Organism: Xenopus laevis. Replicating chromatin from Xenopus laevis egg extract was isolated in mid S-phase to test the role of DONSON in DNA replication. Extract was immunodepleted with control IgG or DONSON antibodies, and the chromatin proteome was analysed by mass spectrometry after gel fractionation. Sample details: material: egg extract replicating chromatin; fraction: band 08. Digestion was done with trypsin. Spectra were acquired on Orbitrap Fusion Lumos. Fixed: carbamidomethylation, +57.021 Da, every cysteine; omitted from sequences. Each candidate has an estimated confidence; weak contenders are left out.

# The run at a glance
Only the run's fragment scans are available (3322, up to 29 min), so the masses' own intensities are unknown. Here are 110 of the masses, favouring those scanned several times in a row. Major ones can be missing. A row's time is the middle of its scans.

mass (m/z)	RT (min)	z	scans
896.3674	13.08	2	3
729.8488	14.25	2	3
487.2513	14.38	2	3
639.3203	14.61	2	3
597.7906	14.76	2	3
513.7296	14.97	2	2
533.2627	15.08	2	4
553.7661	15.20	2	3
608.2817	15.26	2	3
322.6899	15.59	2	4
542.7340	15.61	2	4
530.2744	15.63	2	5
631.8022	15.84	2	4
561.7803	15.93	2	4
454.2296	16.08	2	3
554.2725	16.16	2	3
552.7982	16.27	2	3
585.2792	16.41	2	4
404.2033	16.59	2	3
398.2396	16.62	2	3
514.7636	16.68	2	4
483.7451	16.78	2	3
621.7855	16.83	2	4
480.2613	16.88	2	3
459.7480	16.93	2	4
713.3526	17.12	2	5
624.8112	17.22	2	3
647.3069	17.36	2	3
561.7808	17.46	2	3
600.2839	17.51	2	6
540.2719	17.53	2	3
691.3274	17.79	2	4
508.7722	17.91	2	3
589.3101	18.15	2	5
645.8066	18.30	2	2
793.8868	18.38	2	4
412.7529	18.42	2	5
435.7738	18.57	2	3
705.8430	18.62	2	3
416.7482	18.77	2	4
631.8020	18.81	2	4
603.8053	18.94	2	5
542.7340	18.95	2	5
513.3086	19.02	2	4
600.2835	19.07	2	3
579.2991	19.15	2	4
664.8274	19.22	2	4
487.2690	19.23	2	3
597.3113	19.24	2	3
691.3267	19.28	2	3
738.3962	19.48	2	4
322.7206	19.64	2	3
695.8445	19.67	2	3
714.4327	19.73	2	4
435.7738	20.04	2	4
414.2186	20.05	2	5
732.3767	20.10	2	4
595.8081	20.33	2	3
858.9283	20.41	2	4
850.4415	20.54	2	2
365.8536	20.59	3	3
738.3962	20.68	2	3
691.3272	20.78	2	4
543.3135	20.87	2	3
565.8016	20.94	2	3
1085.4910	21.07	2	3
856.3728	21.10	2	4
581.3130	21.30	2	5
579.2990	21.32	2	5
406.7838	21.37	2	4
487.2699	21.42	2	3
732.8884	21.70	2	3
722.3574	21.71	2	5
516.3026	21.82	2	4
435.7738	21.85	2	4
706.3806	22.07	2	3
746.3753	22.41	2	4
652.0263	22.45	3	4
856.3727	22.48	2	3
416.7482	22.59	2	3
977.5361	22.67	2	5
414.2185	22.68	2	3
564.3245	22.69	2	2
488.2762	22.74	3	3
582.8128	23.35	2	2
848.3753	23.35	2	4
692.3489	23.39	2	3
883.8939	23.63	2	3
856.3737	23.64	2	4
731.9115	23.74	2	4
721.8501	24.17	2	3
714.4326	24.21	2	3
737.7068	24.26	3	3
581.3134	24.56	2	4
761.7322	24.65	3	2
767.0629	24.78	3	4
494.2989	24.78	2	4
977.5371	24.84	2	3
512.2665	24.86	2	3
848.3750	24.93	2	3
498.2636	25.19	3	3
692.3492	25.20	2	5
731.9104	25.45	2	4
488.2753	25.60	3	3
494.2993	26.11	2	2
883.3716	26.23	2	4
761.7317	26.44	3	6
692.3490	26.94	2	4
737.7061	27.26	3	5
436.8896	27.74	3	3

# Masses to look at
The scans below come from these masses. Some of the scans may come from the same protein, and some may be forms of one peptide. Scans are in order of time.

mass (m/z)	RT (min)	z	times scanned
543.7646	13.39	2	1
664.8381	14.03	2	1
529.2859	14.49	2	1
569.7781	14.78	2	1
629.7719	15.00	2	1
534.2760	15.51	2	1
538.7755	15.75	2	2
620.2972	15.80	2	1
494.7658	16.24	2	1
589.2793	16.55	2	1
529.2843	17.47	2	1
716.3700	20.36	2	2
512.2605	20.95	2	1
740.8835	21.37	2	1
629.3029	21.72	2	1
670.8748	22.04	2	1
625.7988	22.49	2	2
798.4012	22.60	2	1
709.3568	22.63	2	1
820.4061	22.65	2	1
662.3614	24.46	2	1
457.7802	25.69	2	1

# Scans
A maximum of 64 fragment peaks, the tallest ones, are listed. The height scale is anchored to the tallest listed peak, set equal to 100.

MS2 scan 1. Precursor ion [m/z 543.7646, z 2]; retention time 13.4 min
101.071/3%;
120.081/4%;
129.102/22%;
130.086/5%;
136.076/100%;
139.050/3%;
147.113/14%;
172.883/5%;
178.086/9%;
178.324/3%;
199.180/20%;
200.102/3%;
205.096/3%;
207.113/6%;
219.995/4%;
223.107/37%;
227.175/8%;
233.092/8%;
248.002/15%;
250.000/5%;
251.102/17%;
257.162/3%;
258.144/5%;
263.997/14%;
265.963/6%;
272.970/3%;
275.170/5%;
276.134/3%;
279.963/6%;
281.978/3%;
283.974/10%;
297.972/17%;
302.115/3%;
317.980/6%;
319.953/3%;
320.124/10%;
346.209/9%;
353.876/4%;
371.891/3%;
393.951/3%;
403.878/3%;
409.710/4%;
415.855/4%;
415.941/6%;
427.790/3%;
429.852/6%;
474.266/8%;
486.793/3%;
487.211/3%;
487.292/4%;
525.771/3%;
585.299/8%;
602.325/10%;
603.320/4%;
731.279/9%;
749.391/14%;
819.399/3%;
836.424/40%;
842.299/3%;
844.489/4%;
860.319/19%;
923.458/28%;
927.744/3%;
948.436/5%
Proposed peptides:
1. YSSFQQAQK (confidence 99%)
Protein: DNA repair protein RAD52 homolog (rad52.S, A0A1L8GQQ7)
Matched peaks: {"imm. Q": 101.07, "imm. F": 120.08, "y1-H2O": 129.10, "y1-NH3": 130.09, "imm. Y": 136.08, "y1": 147.11, "internal-QA": 200.10, "a2": 223.11, "b2-H2O": 233.09, "b2": 251.10, "y2-H2O": 257.16, "y2-NH3": 258.14, "y2": 275.17, "internal-FQ": 276.13, "b3-H2O": 320.12, "y3": 346.21, "y7-H2O²⁺": 409.71, "y4": 474.27, "y5-NH3": 585.30, "y5": 602.33, "y6": 749.39, "y7-NH3": 819.40, "y7": 836.42, "y8": 923.46}

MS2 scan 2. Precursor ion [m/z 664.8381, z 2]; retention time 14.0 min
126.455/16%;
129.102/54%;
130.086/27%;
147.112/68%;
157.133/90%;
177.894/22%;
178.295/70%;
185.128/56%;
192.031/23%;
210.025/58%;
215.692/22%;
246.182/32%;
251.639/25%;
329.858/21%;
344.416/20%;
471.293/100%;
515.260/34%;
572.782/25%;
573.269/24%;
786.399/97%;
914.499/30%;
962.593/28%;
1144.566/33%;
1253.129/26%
Proposed peptides:
1. ALDDKAEDGPAVK (confidence 99%)
Protein: Lupus La protein homolog B (ssb-b, P28049)
Matched peaks: {"y1-H2O": 129.10, "y1-NH3": 130.09, "y1": 147.11, "a2": 157.13, "b2": 185.13, "y2": 246.18, "y5": 471.29, "y10²⁺": 515.26, "y11²⁺": 572.78, "y8": 786.40, "y9": 914.50, "y11": 1144.57}

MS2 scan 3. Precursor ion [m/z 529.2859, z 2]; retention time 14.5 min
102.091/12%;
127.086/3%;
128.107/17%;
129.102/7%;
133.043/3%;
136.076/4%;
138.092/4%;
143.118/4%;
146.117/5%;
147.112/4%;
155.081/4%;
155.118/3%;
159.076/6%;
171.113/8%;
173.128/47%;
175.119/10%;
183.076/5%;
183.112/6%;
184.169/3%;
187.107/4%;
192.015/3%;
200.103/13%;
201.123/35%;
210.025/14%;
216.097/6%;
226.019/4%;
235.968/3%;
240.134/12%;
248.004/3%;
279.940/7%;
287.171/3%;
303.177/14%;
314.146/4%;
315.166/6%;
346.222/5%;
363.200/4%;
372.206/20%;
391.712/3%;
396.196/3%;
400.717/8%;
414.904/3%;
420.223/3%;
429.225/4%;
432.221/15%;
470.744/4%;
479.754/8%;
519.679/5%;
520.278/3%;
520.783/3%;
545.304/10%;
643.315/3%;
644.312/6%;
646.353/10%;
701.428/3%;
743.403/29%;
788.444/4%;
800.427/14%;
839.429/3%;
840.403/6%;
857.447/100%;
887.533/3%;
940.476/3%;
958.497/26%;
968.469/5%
Proposed peptides:
1. VTGGPTLEQR (confidence 99%)
Protein: Eukaryotic translation initiation factor 3 subunit L (eif3l, Q8AVJ0)
Matched peaks: {"internal-GP-CO": 127.09, "internal-GP": 155.08, "internal-TG": 159.08, "a2": 173.13, "y1": 175.12, "b2-H2O": 183.11, "b2": 201.12, "internal-TGG": 216.10, "b3-H2O": 240.13, "a4": 287.17, "y2": 303.18, "b4": 315.17, "y6-H2O²⁺": 363.20, "y6²⁺": 372.21, "y7-H2O²⁺": 391.71, "y7²⁺": 400.72, "y8-H2O²⁺": 420.22, "y8²⁺": 429.23, "y3": 432.22, "y9-H2O²⁺": 470.74, "y9²⁺": 479.75, "prec-H2O²⁺": 520.28, "prec-H2O²⁺ isotope": 520.78, "y4": 545.30, "y5": 646.35, "y6": 743.40, "y7": 800.43, "y8-H2O": 839.43, "y8": 857.45, "y9-H2O": 940.48, "y9": 958.50}

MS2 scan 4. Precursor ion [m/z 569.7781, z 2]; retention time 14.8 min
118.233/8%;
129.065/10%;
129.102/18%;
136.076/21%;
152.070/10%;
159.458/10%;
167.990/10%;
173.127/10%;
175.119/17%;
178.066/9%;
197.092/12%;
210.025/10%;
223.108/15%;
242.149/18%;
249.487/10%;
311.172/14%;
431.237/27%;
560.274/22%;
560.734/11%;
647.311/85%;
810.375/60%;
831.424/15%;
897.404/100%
Proposed peptides:
1. AGLSYSEAGQR (confidence 99%)
Protein: Uncharacterized protein LOC414454 isoform X2 (faap100.L, A0A8J1LPM8)
Matched peaks: {"b2": 129.07, "imm. Y": 136.08, "y1": 175.12, "b3": 242.15, "b4-H2O": 311.17, "y4": 431.24, "y5": 560.27, "y6": 647.31, "y7": 810.38, "y8": 897.40}

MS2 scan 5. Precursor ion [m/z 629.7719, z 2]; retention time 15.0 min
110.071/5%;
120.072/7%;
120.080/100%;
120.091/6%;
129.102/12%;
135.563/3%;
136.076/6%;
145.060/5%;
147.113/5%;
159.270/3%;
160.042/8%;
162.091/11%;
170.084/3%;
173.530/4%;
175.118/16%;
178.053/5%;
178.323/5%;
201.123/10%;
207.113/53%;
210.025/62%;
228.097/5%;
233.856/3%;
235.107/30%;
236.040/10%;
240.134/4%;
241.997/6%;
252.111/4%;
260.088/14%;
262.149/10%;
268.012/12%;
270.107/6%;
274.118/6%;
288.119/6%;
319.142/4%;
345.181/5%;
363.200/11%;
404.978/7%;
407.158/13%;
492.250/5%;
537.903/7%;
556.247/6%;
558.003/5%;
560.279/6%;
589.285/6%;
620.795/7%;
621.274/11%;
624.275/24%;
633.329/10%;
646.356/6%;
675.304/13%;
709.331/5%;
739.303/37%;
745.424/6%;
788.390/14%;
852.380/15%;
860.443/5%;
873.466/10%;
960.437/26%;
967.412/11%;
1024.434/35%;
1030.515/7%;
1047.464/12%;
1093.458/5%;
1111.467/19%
Proposed peptides:
1. FSGDLDNM[+15.9949]TSR (confidence 99%)
Protein: Lupus La protein homolog B (ssb-b, P28049) (or a close relative)
Matched peaks: {"imm. F": 120.08, "internal-SG": 145.06, "y1": 175.12, "a2": 207.11, "b2": 235.11, "internal-SGD": 260.09, "y2": 262.15, "b3-H2O": 274.12, "y3": 363.20, "b4": 407.16, "y5-CH4SO": 560.28, "y5": 624.28, "y6-CH4SO": 675.30, "y6": 739.30, "y7-CH4SO": 788.39, "y7": 852.38, "y9-CH4SO": 960.44, "y8": 967.41, "y9": 1024.43, "y10-CH4SO": 1047.46, "y10-H2O": 1093.46, "y10": 1111.47}

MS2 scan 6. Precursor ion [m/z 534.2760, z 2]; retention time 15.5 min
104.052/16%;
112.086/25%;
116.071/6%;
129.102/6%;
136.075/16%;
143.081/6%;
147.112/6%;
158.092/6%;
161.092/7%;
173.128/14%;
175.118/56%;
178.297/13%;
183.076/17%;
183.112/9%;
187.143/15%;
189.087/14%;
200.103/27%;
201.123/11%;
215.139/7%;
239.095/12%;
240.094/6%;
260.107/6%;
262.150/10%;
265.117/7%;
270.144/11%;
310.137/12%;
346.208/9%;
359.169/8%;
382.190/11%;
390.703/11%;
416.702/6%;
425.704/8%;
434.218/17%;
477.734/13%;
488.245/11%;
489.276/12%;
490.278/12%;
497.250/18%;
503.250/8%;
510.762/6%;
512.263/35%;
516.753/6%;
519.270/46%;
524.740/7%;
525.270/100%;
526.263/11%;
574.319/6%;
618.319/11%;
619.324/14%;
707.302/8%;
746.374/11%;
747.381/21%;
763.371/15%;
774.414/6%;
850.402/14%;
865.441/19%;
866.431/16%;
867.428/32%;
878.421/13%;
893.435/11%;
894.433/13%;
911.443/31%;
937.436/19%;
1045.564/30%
Proposed peptides: unknown

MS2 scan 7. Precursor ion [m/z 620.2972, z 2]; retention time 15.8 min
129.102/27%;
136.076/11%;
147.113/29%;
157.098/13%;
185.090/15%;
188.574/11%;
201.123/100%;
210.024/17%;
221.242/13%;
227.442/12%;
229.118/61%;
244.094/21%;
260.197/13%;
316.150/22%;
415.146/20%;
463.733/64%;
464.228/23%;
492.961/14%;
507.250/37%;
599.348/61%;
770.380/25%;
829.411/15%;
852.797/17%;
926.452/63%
Proposed peptides: unknown

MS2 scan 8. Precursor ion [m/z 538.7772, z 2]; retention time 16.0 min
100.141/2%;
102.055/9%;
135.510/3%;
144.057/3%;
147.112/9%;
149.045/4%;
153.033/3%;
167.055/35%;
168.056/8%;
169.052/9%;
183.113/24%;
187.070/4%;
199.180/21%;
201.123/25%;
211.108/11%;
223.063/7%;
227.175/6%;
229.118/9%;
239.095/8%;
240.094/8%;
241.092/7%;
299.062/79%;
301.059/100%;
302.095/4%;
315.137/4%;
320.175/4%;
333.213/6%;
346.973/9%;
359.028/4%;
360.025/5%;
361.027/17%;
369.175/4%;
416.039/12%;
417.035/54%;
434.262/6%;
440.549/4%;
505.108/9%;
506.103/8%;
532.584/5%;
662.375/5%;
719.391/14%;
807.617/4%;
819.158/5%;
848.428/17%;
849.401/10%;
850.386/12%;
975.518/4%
Proposed peptides:
1. EVEGDITSVK (confidence 99%)
Protein: T-complex protein 1 subunit theta (cct8.L, A0A8J0UAE2)
Matched peaks: {"a1": 102.06, "y1": 147.11, "a2": 201.12, "b2-H2O": 211.11, "b2": 229.12, "y3": 333.21, "y4": 434.26, "y6": 662.38, "y7": 719.39, "y8": 848.43}

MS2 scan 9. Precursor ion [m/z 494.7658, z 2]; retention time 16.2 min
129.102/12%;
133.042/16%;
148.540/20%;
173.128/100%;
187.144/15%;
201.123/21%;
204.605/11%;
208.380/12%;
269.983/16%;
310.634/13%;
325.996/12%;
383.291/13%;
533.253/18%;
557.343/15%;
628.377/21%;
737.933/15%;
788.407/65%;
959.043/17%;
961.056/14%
Proposed peptides:
1. TVCATALPR (confidence 90%)
Protein: T-complex protein 1 subunit theta (cct8.L, A0A8J0UAE2)
Matched peaks: {"imm. C(cam)": 133.04, "a2": 173.13, "b2": 201.12, "y5": 557.34, "y6": 628.38, "y7": 788.41}

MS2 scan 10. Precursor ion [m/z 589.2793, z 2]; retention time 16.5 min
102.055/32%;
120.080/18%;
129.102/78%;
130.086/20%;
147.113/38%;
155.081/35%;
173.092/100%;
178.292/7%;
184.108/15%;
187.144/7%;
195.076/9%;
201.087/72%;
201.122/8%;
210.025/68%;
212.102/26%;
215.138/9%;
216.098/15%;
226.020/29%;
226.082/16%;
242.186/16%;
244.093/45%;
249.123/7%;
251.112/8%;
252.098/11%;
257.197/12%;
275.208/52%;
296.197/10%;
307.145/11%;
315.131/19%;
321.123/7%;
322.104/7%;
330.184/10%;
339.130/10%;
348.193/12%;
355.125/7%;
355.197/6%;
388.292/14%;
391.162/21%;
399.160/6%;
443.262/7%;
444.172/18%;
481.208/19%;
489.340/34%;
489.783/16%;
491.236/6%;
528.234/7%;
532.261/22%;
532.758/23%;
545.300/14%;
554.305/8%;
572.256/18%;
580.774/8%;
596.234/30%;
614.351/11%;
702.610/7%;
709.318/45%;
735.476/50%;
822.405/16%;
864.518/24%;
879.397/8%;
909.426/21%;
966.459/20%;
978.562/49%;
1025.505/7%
Proposed peptides:
1. NPGSLLDSSCK (confidence 99%)
Protein: Nucleoporin NDC1 (ndc1, Q6AX31)
Matched peaks: {"y1-H2O": 129.10, "y1-NH3": 130.09, "y1": 147.11, "a2": 184.11, "b2-NH3": 195.08, "b2": 212.10, "b3-H2O": 251.11, "b3-NH3": 252.10, "y2": 307.15, "b4-NH3": 339.13, "internal-PGSL": 355.20, "y4": 481.21, "y10²⁺": 532.26, "y10²⁺ isotope": 532.76, "prec-NH3²⁺": 580.77, "y5": 596.23, "y6": 709.32, "y7": 822.41, "y8": 909.43, "y9": 966.46}

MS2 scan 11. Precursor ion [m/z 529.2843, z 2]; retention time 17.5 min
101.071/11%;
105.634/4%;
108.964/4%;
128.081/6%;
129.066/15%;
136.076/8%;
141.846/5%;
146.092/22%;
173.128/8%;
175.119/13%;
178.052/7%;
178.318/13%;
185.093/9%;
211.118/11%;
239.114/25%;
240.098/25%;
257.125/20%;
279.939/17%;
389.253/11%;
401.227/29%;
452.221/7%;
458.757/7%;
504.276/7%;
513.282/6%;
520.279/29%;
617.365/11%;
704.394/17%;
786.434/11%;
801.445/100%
Proposed peptides:
1. QQPSLDTLR (confidence 99%)
Protein: Nucleoporin NDC1 (ndc1, Q6AX31)
Matched peaks: {"a1": 101.07, "y1": 175.12, "internal-PS": 185.09, "b2-H2O": 239.11, "b2-NH3": 240.10, "b2": 257.13, "y3": 389.25, "y7²⁺": 401.23, "y4": 504.28, "prec-H2O²⁺": 520.28, "y5": 617.37, "y6": 704.39, "y7": 801.45}

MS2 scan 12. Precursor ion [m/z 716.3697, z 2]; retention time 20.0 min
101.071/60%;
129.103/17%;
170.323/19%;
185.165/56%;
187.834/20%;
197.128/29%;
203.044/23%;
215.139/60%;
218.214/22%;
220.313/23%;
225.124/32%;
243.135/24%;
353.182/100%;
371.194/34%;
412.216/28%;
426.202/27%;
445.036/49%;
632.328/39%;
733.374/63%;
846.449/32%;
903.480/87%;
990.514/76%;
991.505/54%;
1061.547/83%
Proposed peptides:
1. ELQASGLTGEALDK (confidence 85%)
2. other (confidence 15%)
Matched peaks: {"imm. Q": 101.07, "y1-H2O": 129.10, "a2": 215.14, "b2-H2O": 225.12, "b2": 243.14, "b3-H2O": 353.18, "b3": 371.19, "y6": 632.33, "y7": 733.37, "y9": 903.48, "y10": 990.51, "y11": 1061.55}

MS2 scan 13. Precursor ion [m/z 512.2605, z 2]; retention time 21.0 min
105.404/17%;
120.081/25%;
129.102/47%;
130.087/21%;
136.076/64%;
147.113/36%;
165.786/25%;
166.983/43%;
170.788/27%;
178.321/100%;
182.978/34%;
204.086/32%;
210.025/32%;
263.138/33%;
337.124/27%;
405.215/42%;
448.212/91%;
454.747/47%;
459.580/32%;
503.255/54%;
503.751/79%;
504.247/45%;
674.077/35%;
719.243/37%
Proposed peptides: no reliable match

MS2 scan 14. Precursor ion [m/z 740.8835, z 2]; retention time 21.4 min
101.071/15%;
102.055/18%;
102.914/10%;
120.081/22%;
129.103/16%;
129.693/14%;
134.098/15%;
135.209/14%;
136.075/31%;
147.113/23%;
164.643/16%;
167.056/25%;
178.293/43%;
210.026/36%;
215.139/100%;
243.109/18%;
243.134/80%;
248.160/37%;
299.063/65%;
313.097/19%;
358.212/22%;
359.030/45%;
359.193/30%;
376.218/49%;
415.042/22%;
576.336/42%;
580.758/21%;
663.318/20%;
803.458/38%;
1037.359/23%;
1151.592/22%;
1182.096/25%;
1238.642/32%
Proposed peptides: none found

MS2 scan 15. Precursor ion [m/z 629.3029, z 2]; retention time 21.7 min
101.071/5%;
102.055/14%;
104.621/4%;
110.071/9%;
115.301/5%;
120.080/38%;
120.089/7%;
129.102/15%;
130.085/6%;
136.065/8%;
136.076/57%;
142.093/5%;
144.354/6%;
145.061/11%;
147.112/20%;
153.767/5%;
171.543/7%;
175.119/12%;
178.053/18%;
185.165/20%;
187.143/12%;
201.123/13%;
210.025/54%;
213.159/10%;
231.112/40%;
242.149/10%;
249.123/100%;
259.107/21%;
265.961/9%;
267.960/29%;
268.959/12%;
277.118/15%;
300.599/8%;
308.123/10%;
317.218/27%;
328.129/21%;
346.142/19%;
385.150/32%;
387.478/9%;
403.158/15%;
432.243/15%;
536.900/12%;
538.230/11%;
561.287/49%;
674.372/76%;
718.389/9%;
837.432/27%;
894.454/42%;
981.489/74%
Proposed peptides:
1. EFSGYIEDGLK (confidence 99%)
Protein: Annexin A7 (anxa7, Q92125)
Matched peaks: {"a1": 102.06, "imm. F": 120.08, "y1-H2O": 129.10, "y1-NH3": 130.09, "imm. Y": 136.08, "internal-SG": 145.06, "y1": 147.11, "a2": 249.12, "b2-H2O": 259.11, "b2": 277.12, "internal-SGY": 308.12, "y3": 317.22, "b3-H2O": 346.14, "b4-H2O": 403.16, "y4": 432.24, "y5": 561.29, "y6": 674.37, "y7": 837.43, "y8": 894.45, "y9": 981.49}

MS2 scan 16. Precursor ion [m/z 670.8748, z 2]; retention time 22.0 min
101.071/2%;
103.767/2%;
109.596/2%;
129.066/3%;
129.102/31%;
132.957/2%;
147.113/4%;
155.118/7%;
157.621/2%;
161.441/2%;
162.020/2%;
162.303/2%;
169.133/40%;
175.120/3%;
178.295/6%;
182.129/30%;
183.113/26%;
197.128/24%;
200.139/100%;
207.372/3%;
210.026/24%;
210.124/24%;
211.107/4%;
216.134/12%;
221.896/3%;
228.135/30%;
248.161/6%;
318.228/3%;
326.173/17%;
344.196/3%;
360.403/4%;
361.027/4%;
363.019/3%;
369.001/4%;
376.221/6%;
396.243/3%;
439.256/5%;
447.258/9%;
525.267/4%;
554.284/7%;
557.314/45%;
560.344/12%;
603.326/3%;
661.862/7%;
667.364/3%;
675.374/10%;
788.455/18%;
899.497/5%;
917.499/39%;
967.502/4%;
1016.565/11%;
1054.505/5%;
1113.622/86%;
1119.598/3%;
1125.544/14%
Proposed peptides:
1. QVPVELDLAQTK (confidence 99%)
Protein: DNA repair protein RAD52 homolog (rad52.S, A0A1L8GQQ7)
Matched peaks: {"a1": 101.07, "y1-H2O": 129.10, "y1": 147.11, "internal-VP-CO": 169.13, "internal-VP": 197.13, "a2": 200.14, "b2-H2O": 210.12, "b2-NH3": 211.11, "b2": 228.14, "y2": 248.16, "internal-PVE": 326.17, "y3": 376.22, "internal-PVEL": 439.26, "y4": 447.26, "internal-PVELD": 554.28, "y10²⁺": 557.31, "y5": 560.34, "y6": 675.37, "y7": 788.46, "y8": 917.50, "y9": 1016.57, "y10": 1113.62}

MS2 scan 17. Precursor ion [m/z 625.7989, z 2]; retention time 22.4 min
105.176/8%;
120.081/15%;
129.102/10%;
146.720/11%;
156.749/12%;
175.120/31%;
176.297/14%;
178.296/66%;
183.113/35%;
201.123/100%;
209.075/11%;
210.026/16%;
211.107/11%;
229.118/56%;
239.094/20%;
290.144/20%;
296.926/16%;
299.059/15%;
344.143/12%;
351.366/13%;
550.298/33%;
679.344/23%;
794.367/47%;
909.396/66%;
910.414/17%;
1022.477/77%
Proposed peptides:
1. EVLDDEFLDR (confidence 99%)
Protein: FA complementation group C L homeolog isoform X1 (fancc.L, A0A1L8HYI1)
Matched peaks: {"imm. F": 120.08, "y1": 175.12, "a2": 201.12, "b2-H2O": 211.11, "b2": 229.12, "y2": 290.14, "internal-LDD": 344.14, "y4": 550.30, "y5": 679.34, "y6": 794.37, "y7": 909.40, "y8": 1022.48}

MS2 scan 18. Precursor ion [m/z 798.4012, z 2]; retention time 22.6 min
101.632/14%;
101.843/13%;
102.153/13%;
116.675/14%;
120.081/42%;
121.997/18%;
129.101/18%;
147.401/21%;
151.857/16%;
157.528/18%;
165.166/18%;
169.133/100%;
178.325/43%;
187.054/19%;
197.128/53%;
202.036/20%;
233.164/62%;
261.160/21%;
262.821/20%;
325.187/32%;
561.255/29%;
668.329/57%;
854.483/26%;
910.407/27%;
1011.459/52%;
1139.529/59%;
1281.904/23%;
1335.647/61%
Proposed peptides:
1. IFPVQTSFAEEAEK (confidence 90%)
Protein: Nucleoporin NDC1 (ndc1, Q6AX31)
Matched peaks: {"imm. F": 120.08, "y1-H2O": 129.10, "internal-PV-CO": 169.13, "internal-PV": 197.13, "a2": 233.16, "b2": 261.16, "internal-PVQ": 325.19, "y10-H2O²⁺": 561.26, "y12²⁺": 668.33, "y8": 910.41, "y9": 1011.46, "y10": 1139.53, "y12": 1335.65}

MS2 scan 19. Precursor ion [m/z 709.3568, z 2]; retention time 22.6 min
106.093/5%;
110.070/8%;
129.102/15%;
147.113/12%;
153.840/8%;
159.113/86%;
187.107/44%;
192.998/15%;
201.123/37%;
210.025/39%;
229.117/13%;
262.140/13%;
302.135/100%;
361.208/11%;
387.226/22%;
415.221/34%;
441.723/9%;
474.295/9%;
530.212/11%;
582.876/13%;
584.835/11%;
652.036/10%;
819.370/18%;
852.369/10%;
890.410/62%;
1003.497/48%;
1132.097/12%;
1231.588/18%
Proposed peptides:
1. SVDIIADDDLVDK (confidence 99%)
Protein: Maternal DNA replication licensing factor mcm3 (mmcm3, P49739)
Matched peaks: {"y1-H2O": 129.10, "y1": 147.11, "a2": 159.11, "b2": 187.11, "internal-DI-CO": 201.12, "internal-DI": 229.12, "y2": 262.14, "b3": 302.14, "y3": 361.21, "a4": 387.23, "b4": 415.22, "y4": 474.30, "y7": 819.37, "y8": 890.41, "y9": 1003.50, "y11": 1231.59}

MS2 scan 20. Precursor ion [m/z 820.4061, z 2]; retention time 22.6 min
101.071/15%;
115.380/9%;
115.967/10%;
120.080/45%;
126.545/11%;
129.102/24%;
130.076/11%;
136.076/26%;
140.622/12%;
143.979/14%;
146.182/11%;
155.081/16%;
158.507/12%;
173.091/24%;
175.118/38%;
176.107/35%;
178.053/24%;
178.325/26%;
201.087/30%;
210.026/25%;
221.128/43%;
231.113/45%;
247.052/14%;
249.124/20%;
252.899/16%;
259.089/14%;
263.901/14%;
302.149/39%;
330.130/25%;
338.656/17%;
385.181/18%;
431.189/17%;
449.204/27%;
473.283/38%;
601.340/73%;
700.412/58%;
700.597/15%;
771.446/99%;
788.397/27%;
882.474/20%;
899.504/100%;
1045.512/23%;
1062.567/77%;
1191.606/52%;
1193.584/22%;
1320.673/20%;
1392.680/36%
Proposed peptides:
1. FTAEEYQAVQNALR (confidence 99%)
Protein: DNA repair protein RAD52 homolog (rad52.S, A0A1L8GQQ7)
Matched peaks: {"imm. Q": 101.07, "imm. F": 120.08, "imm. Y": 136.08, "internal-TA-H2O": 155.08, "internal-TA": 173.09, "y1": 175.12, "internal-AE": 201.09, "a2": 221.13, "b2-H2O": 231.11, "b2": 249.12, "b3-H2O": 302.15, "internal-AEE": 330.13, "b4-H2O": 431.19, "b4": 449.20, "y4": 473.28, "y5": 601.34, "y6": 700.41, "y7": 771.45, "y8-NH3": 882.47, "y8": 899.50, "y9": 1062.57, "y10": 1191.61}

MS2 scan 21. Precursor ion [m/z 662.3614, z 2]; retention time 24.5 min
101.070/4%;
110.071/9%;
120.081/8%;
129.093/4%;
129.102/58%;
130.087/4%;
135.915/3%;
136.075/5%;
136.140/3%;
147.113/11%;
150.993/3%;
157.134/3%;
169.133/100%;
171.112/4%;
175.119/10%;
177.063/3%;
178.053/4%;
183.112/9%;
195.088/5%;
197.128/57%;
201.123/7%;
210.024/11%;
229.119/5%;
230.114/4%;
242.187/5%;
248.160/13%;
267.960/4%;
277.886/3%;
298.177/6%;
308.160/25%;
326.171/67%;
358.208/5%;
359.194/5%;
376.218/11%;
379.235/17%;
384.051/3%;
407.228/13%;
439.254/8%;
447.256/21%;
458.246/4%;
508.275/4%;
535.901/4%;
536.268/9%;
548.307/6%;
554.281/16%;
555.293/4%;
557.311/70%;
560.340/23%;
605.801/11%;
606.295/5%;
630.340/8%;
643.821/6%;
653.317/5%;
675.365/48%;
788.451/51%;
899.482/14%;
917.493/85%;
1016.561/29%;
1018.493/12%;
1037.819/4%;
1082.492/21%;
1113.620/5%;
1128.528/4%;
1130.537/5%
Relative to scan 16, this peptide measures about 17.03 Da lighter. Recurring here: that scan's y4, y5, y6, y7, y8, y9, y10 and y10²⁺.
Proposed peptides:
1. [-17.0265]-QVPVELDLAQTK (confidence 99%)
Protein: DNA repair protein RAD52 homolog (rad52.S, A0A1L8GQQ7)
Matched peaks: {"imm. Q": 101.07, "y1-H2O": 129.10, "y1-NH3": 130.09, "y1": 147.11, "internal-VP-CO": 169.13, "a2": 183.11, "internal-VP": 197.13, "internal-VE-CO": 201.12, "internal-VE": 229.12, "internal-QT": 230.11, "y2": 248.16, "b3": 308.16, "internal-PVE": 326.17, "y3-H2O": 358.21, "y3-NH3": 359.19, "y3": 376.22, "a4": 379.24, "b4": 407.23, "internal-PVEL": 439.25, "y4": 447.26, "a5": 508.28, "b5": 536.27, "y10-H2O²⁺": 548.31, "internal-PVELD": 554.28, "y10²⁺": 557.31, "y5": 560.34, "y6": 675.37, "y7": 788.45, "y8-H2O": 899.48, "y8": 917.49, "y9": 1016.56, "y10": 1113.62}

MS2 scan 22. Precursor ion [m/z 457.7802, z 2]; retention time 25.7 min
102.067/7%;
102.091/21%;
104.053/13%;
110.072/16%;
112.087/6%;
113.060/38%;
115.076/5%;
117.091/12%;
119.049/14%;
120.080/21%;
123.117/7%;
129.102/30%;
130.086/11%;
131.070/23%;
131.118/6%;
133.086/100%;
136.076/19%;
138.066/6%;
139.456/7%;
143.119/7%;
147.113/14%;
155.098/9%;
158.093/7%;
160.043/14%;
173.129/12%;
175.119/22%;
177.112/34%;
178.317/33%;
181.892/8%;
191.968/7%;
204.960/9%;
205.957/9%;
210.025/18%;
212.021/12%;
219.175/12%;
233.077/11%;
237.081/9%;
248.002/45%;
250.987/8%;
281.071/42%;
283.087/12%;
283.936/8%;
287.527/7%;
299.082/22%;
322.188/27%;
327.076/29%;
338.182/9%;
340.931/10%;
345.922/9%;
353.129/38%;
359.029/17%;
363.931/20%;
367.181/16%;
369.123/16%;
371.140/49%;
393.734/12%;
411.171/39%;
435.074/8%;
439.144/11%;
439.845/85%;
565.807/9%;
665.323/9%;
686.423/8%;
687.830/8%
Proposed peptides: unidentified

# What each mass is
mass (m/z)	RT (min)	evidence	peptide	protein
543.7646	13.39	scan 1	YSSFQQAQK	rad52.S
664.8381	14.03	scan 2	ALDDKAEDGPAVK	ssb-b
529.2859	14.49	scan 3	VTGGPTLEQR	eif3l
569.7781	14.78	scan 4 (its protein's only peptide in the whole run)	AGLSYSEAGQR	faap100.L (rests on one peptide)
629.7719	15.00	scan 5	FSGDLDNM[+15.9949]TSR	ssb-b (or a close relative)
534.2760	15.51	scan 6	not assigned	-
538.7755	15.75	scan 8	EVEGDITSVK	cct8.L
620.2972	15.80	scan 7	not assigned	-
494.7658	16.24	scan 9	TVCATALPR	cct8.L
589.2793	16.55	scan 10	NPGSLLDSSCK	ndc1
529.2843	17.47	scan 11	QQPSLDTLR	ndc1
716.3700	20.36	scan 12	ELQASGLTGEALDK	-
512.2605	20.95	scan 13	not assigned	-
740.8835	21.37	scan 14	not assigned	-
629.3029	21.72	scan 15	EFSGYIEDGLK	anxa7
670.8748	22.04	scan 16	QVPVELDLAQTK	rad52.S
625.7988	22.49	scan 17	EVLDDEFLDR	fancc.L
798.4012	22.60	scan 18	IFPVQTSFAEEAEK	ndc1
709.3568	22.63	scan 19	SVDIIADDDLVDK	mmcm3
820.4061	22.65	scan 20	FTAEEYQAVQNALR	rad52.S
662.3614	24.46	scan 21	[-17.0265]-QVPVELDLAQTK	rad52.S
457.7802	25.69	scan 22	not assigned	-

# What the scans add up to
- Scans 1, 16, 20 and 21: 3 peptides of DNA repair protein RAD52 homolog (rad52.S, A0A1L8GQQ7). These scans cover residues 28-41, 178-189 and 202-210 of its 429 residues.
- Scans 2 and 5: 2 peptides of Lupus La protein homolog B (ssb-b, P28049). These scans cover residues 235-245 and 406-418 of its 427 residues. 1 of the peptides could also come from a close relative.
- Scans 8 and 9: 2 peptides of T-complex protein 1 subunit theta (cct8.L, A0A8J0UAE2). These scans cover residues 226-235 and 327-335 of its 554 residues.
- Scans 10, 11 and 18: 3 peptides of Nucleoporin NDC1 (ndc1, Q6AX31). These scans cover residues 242-250, 288-301 and 604-614 of its 660 residues.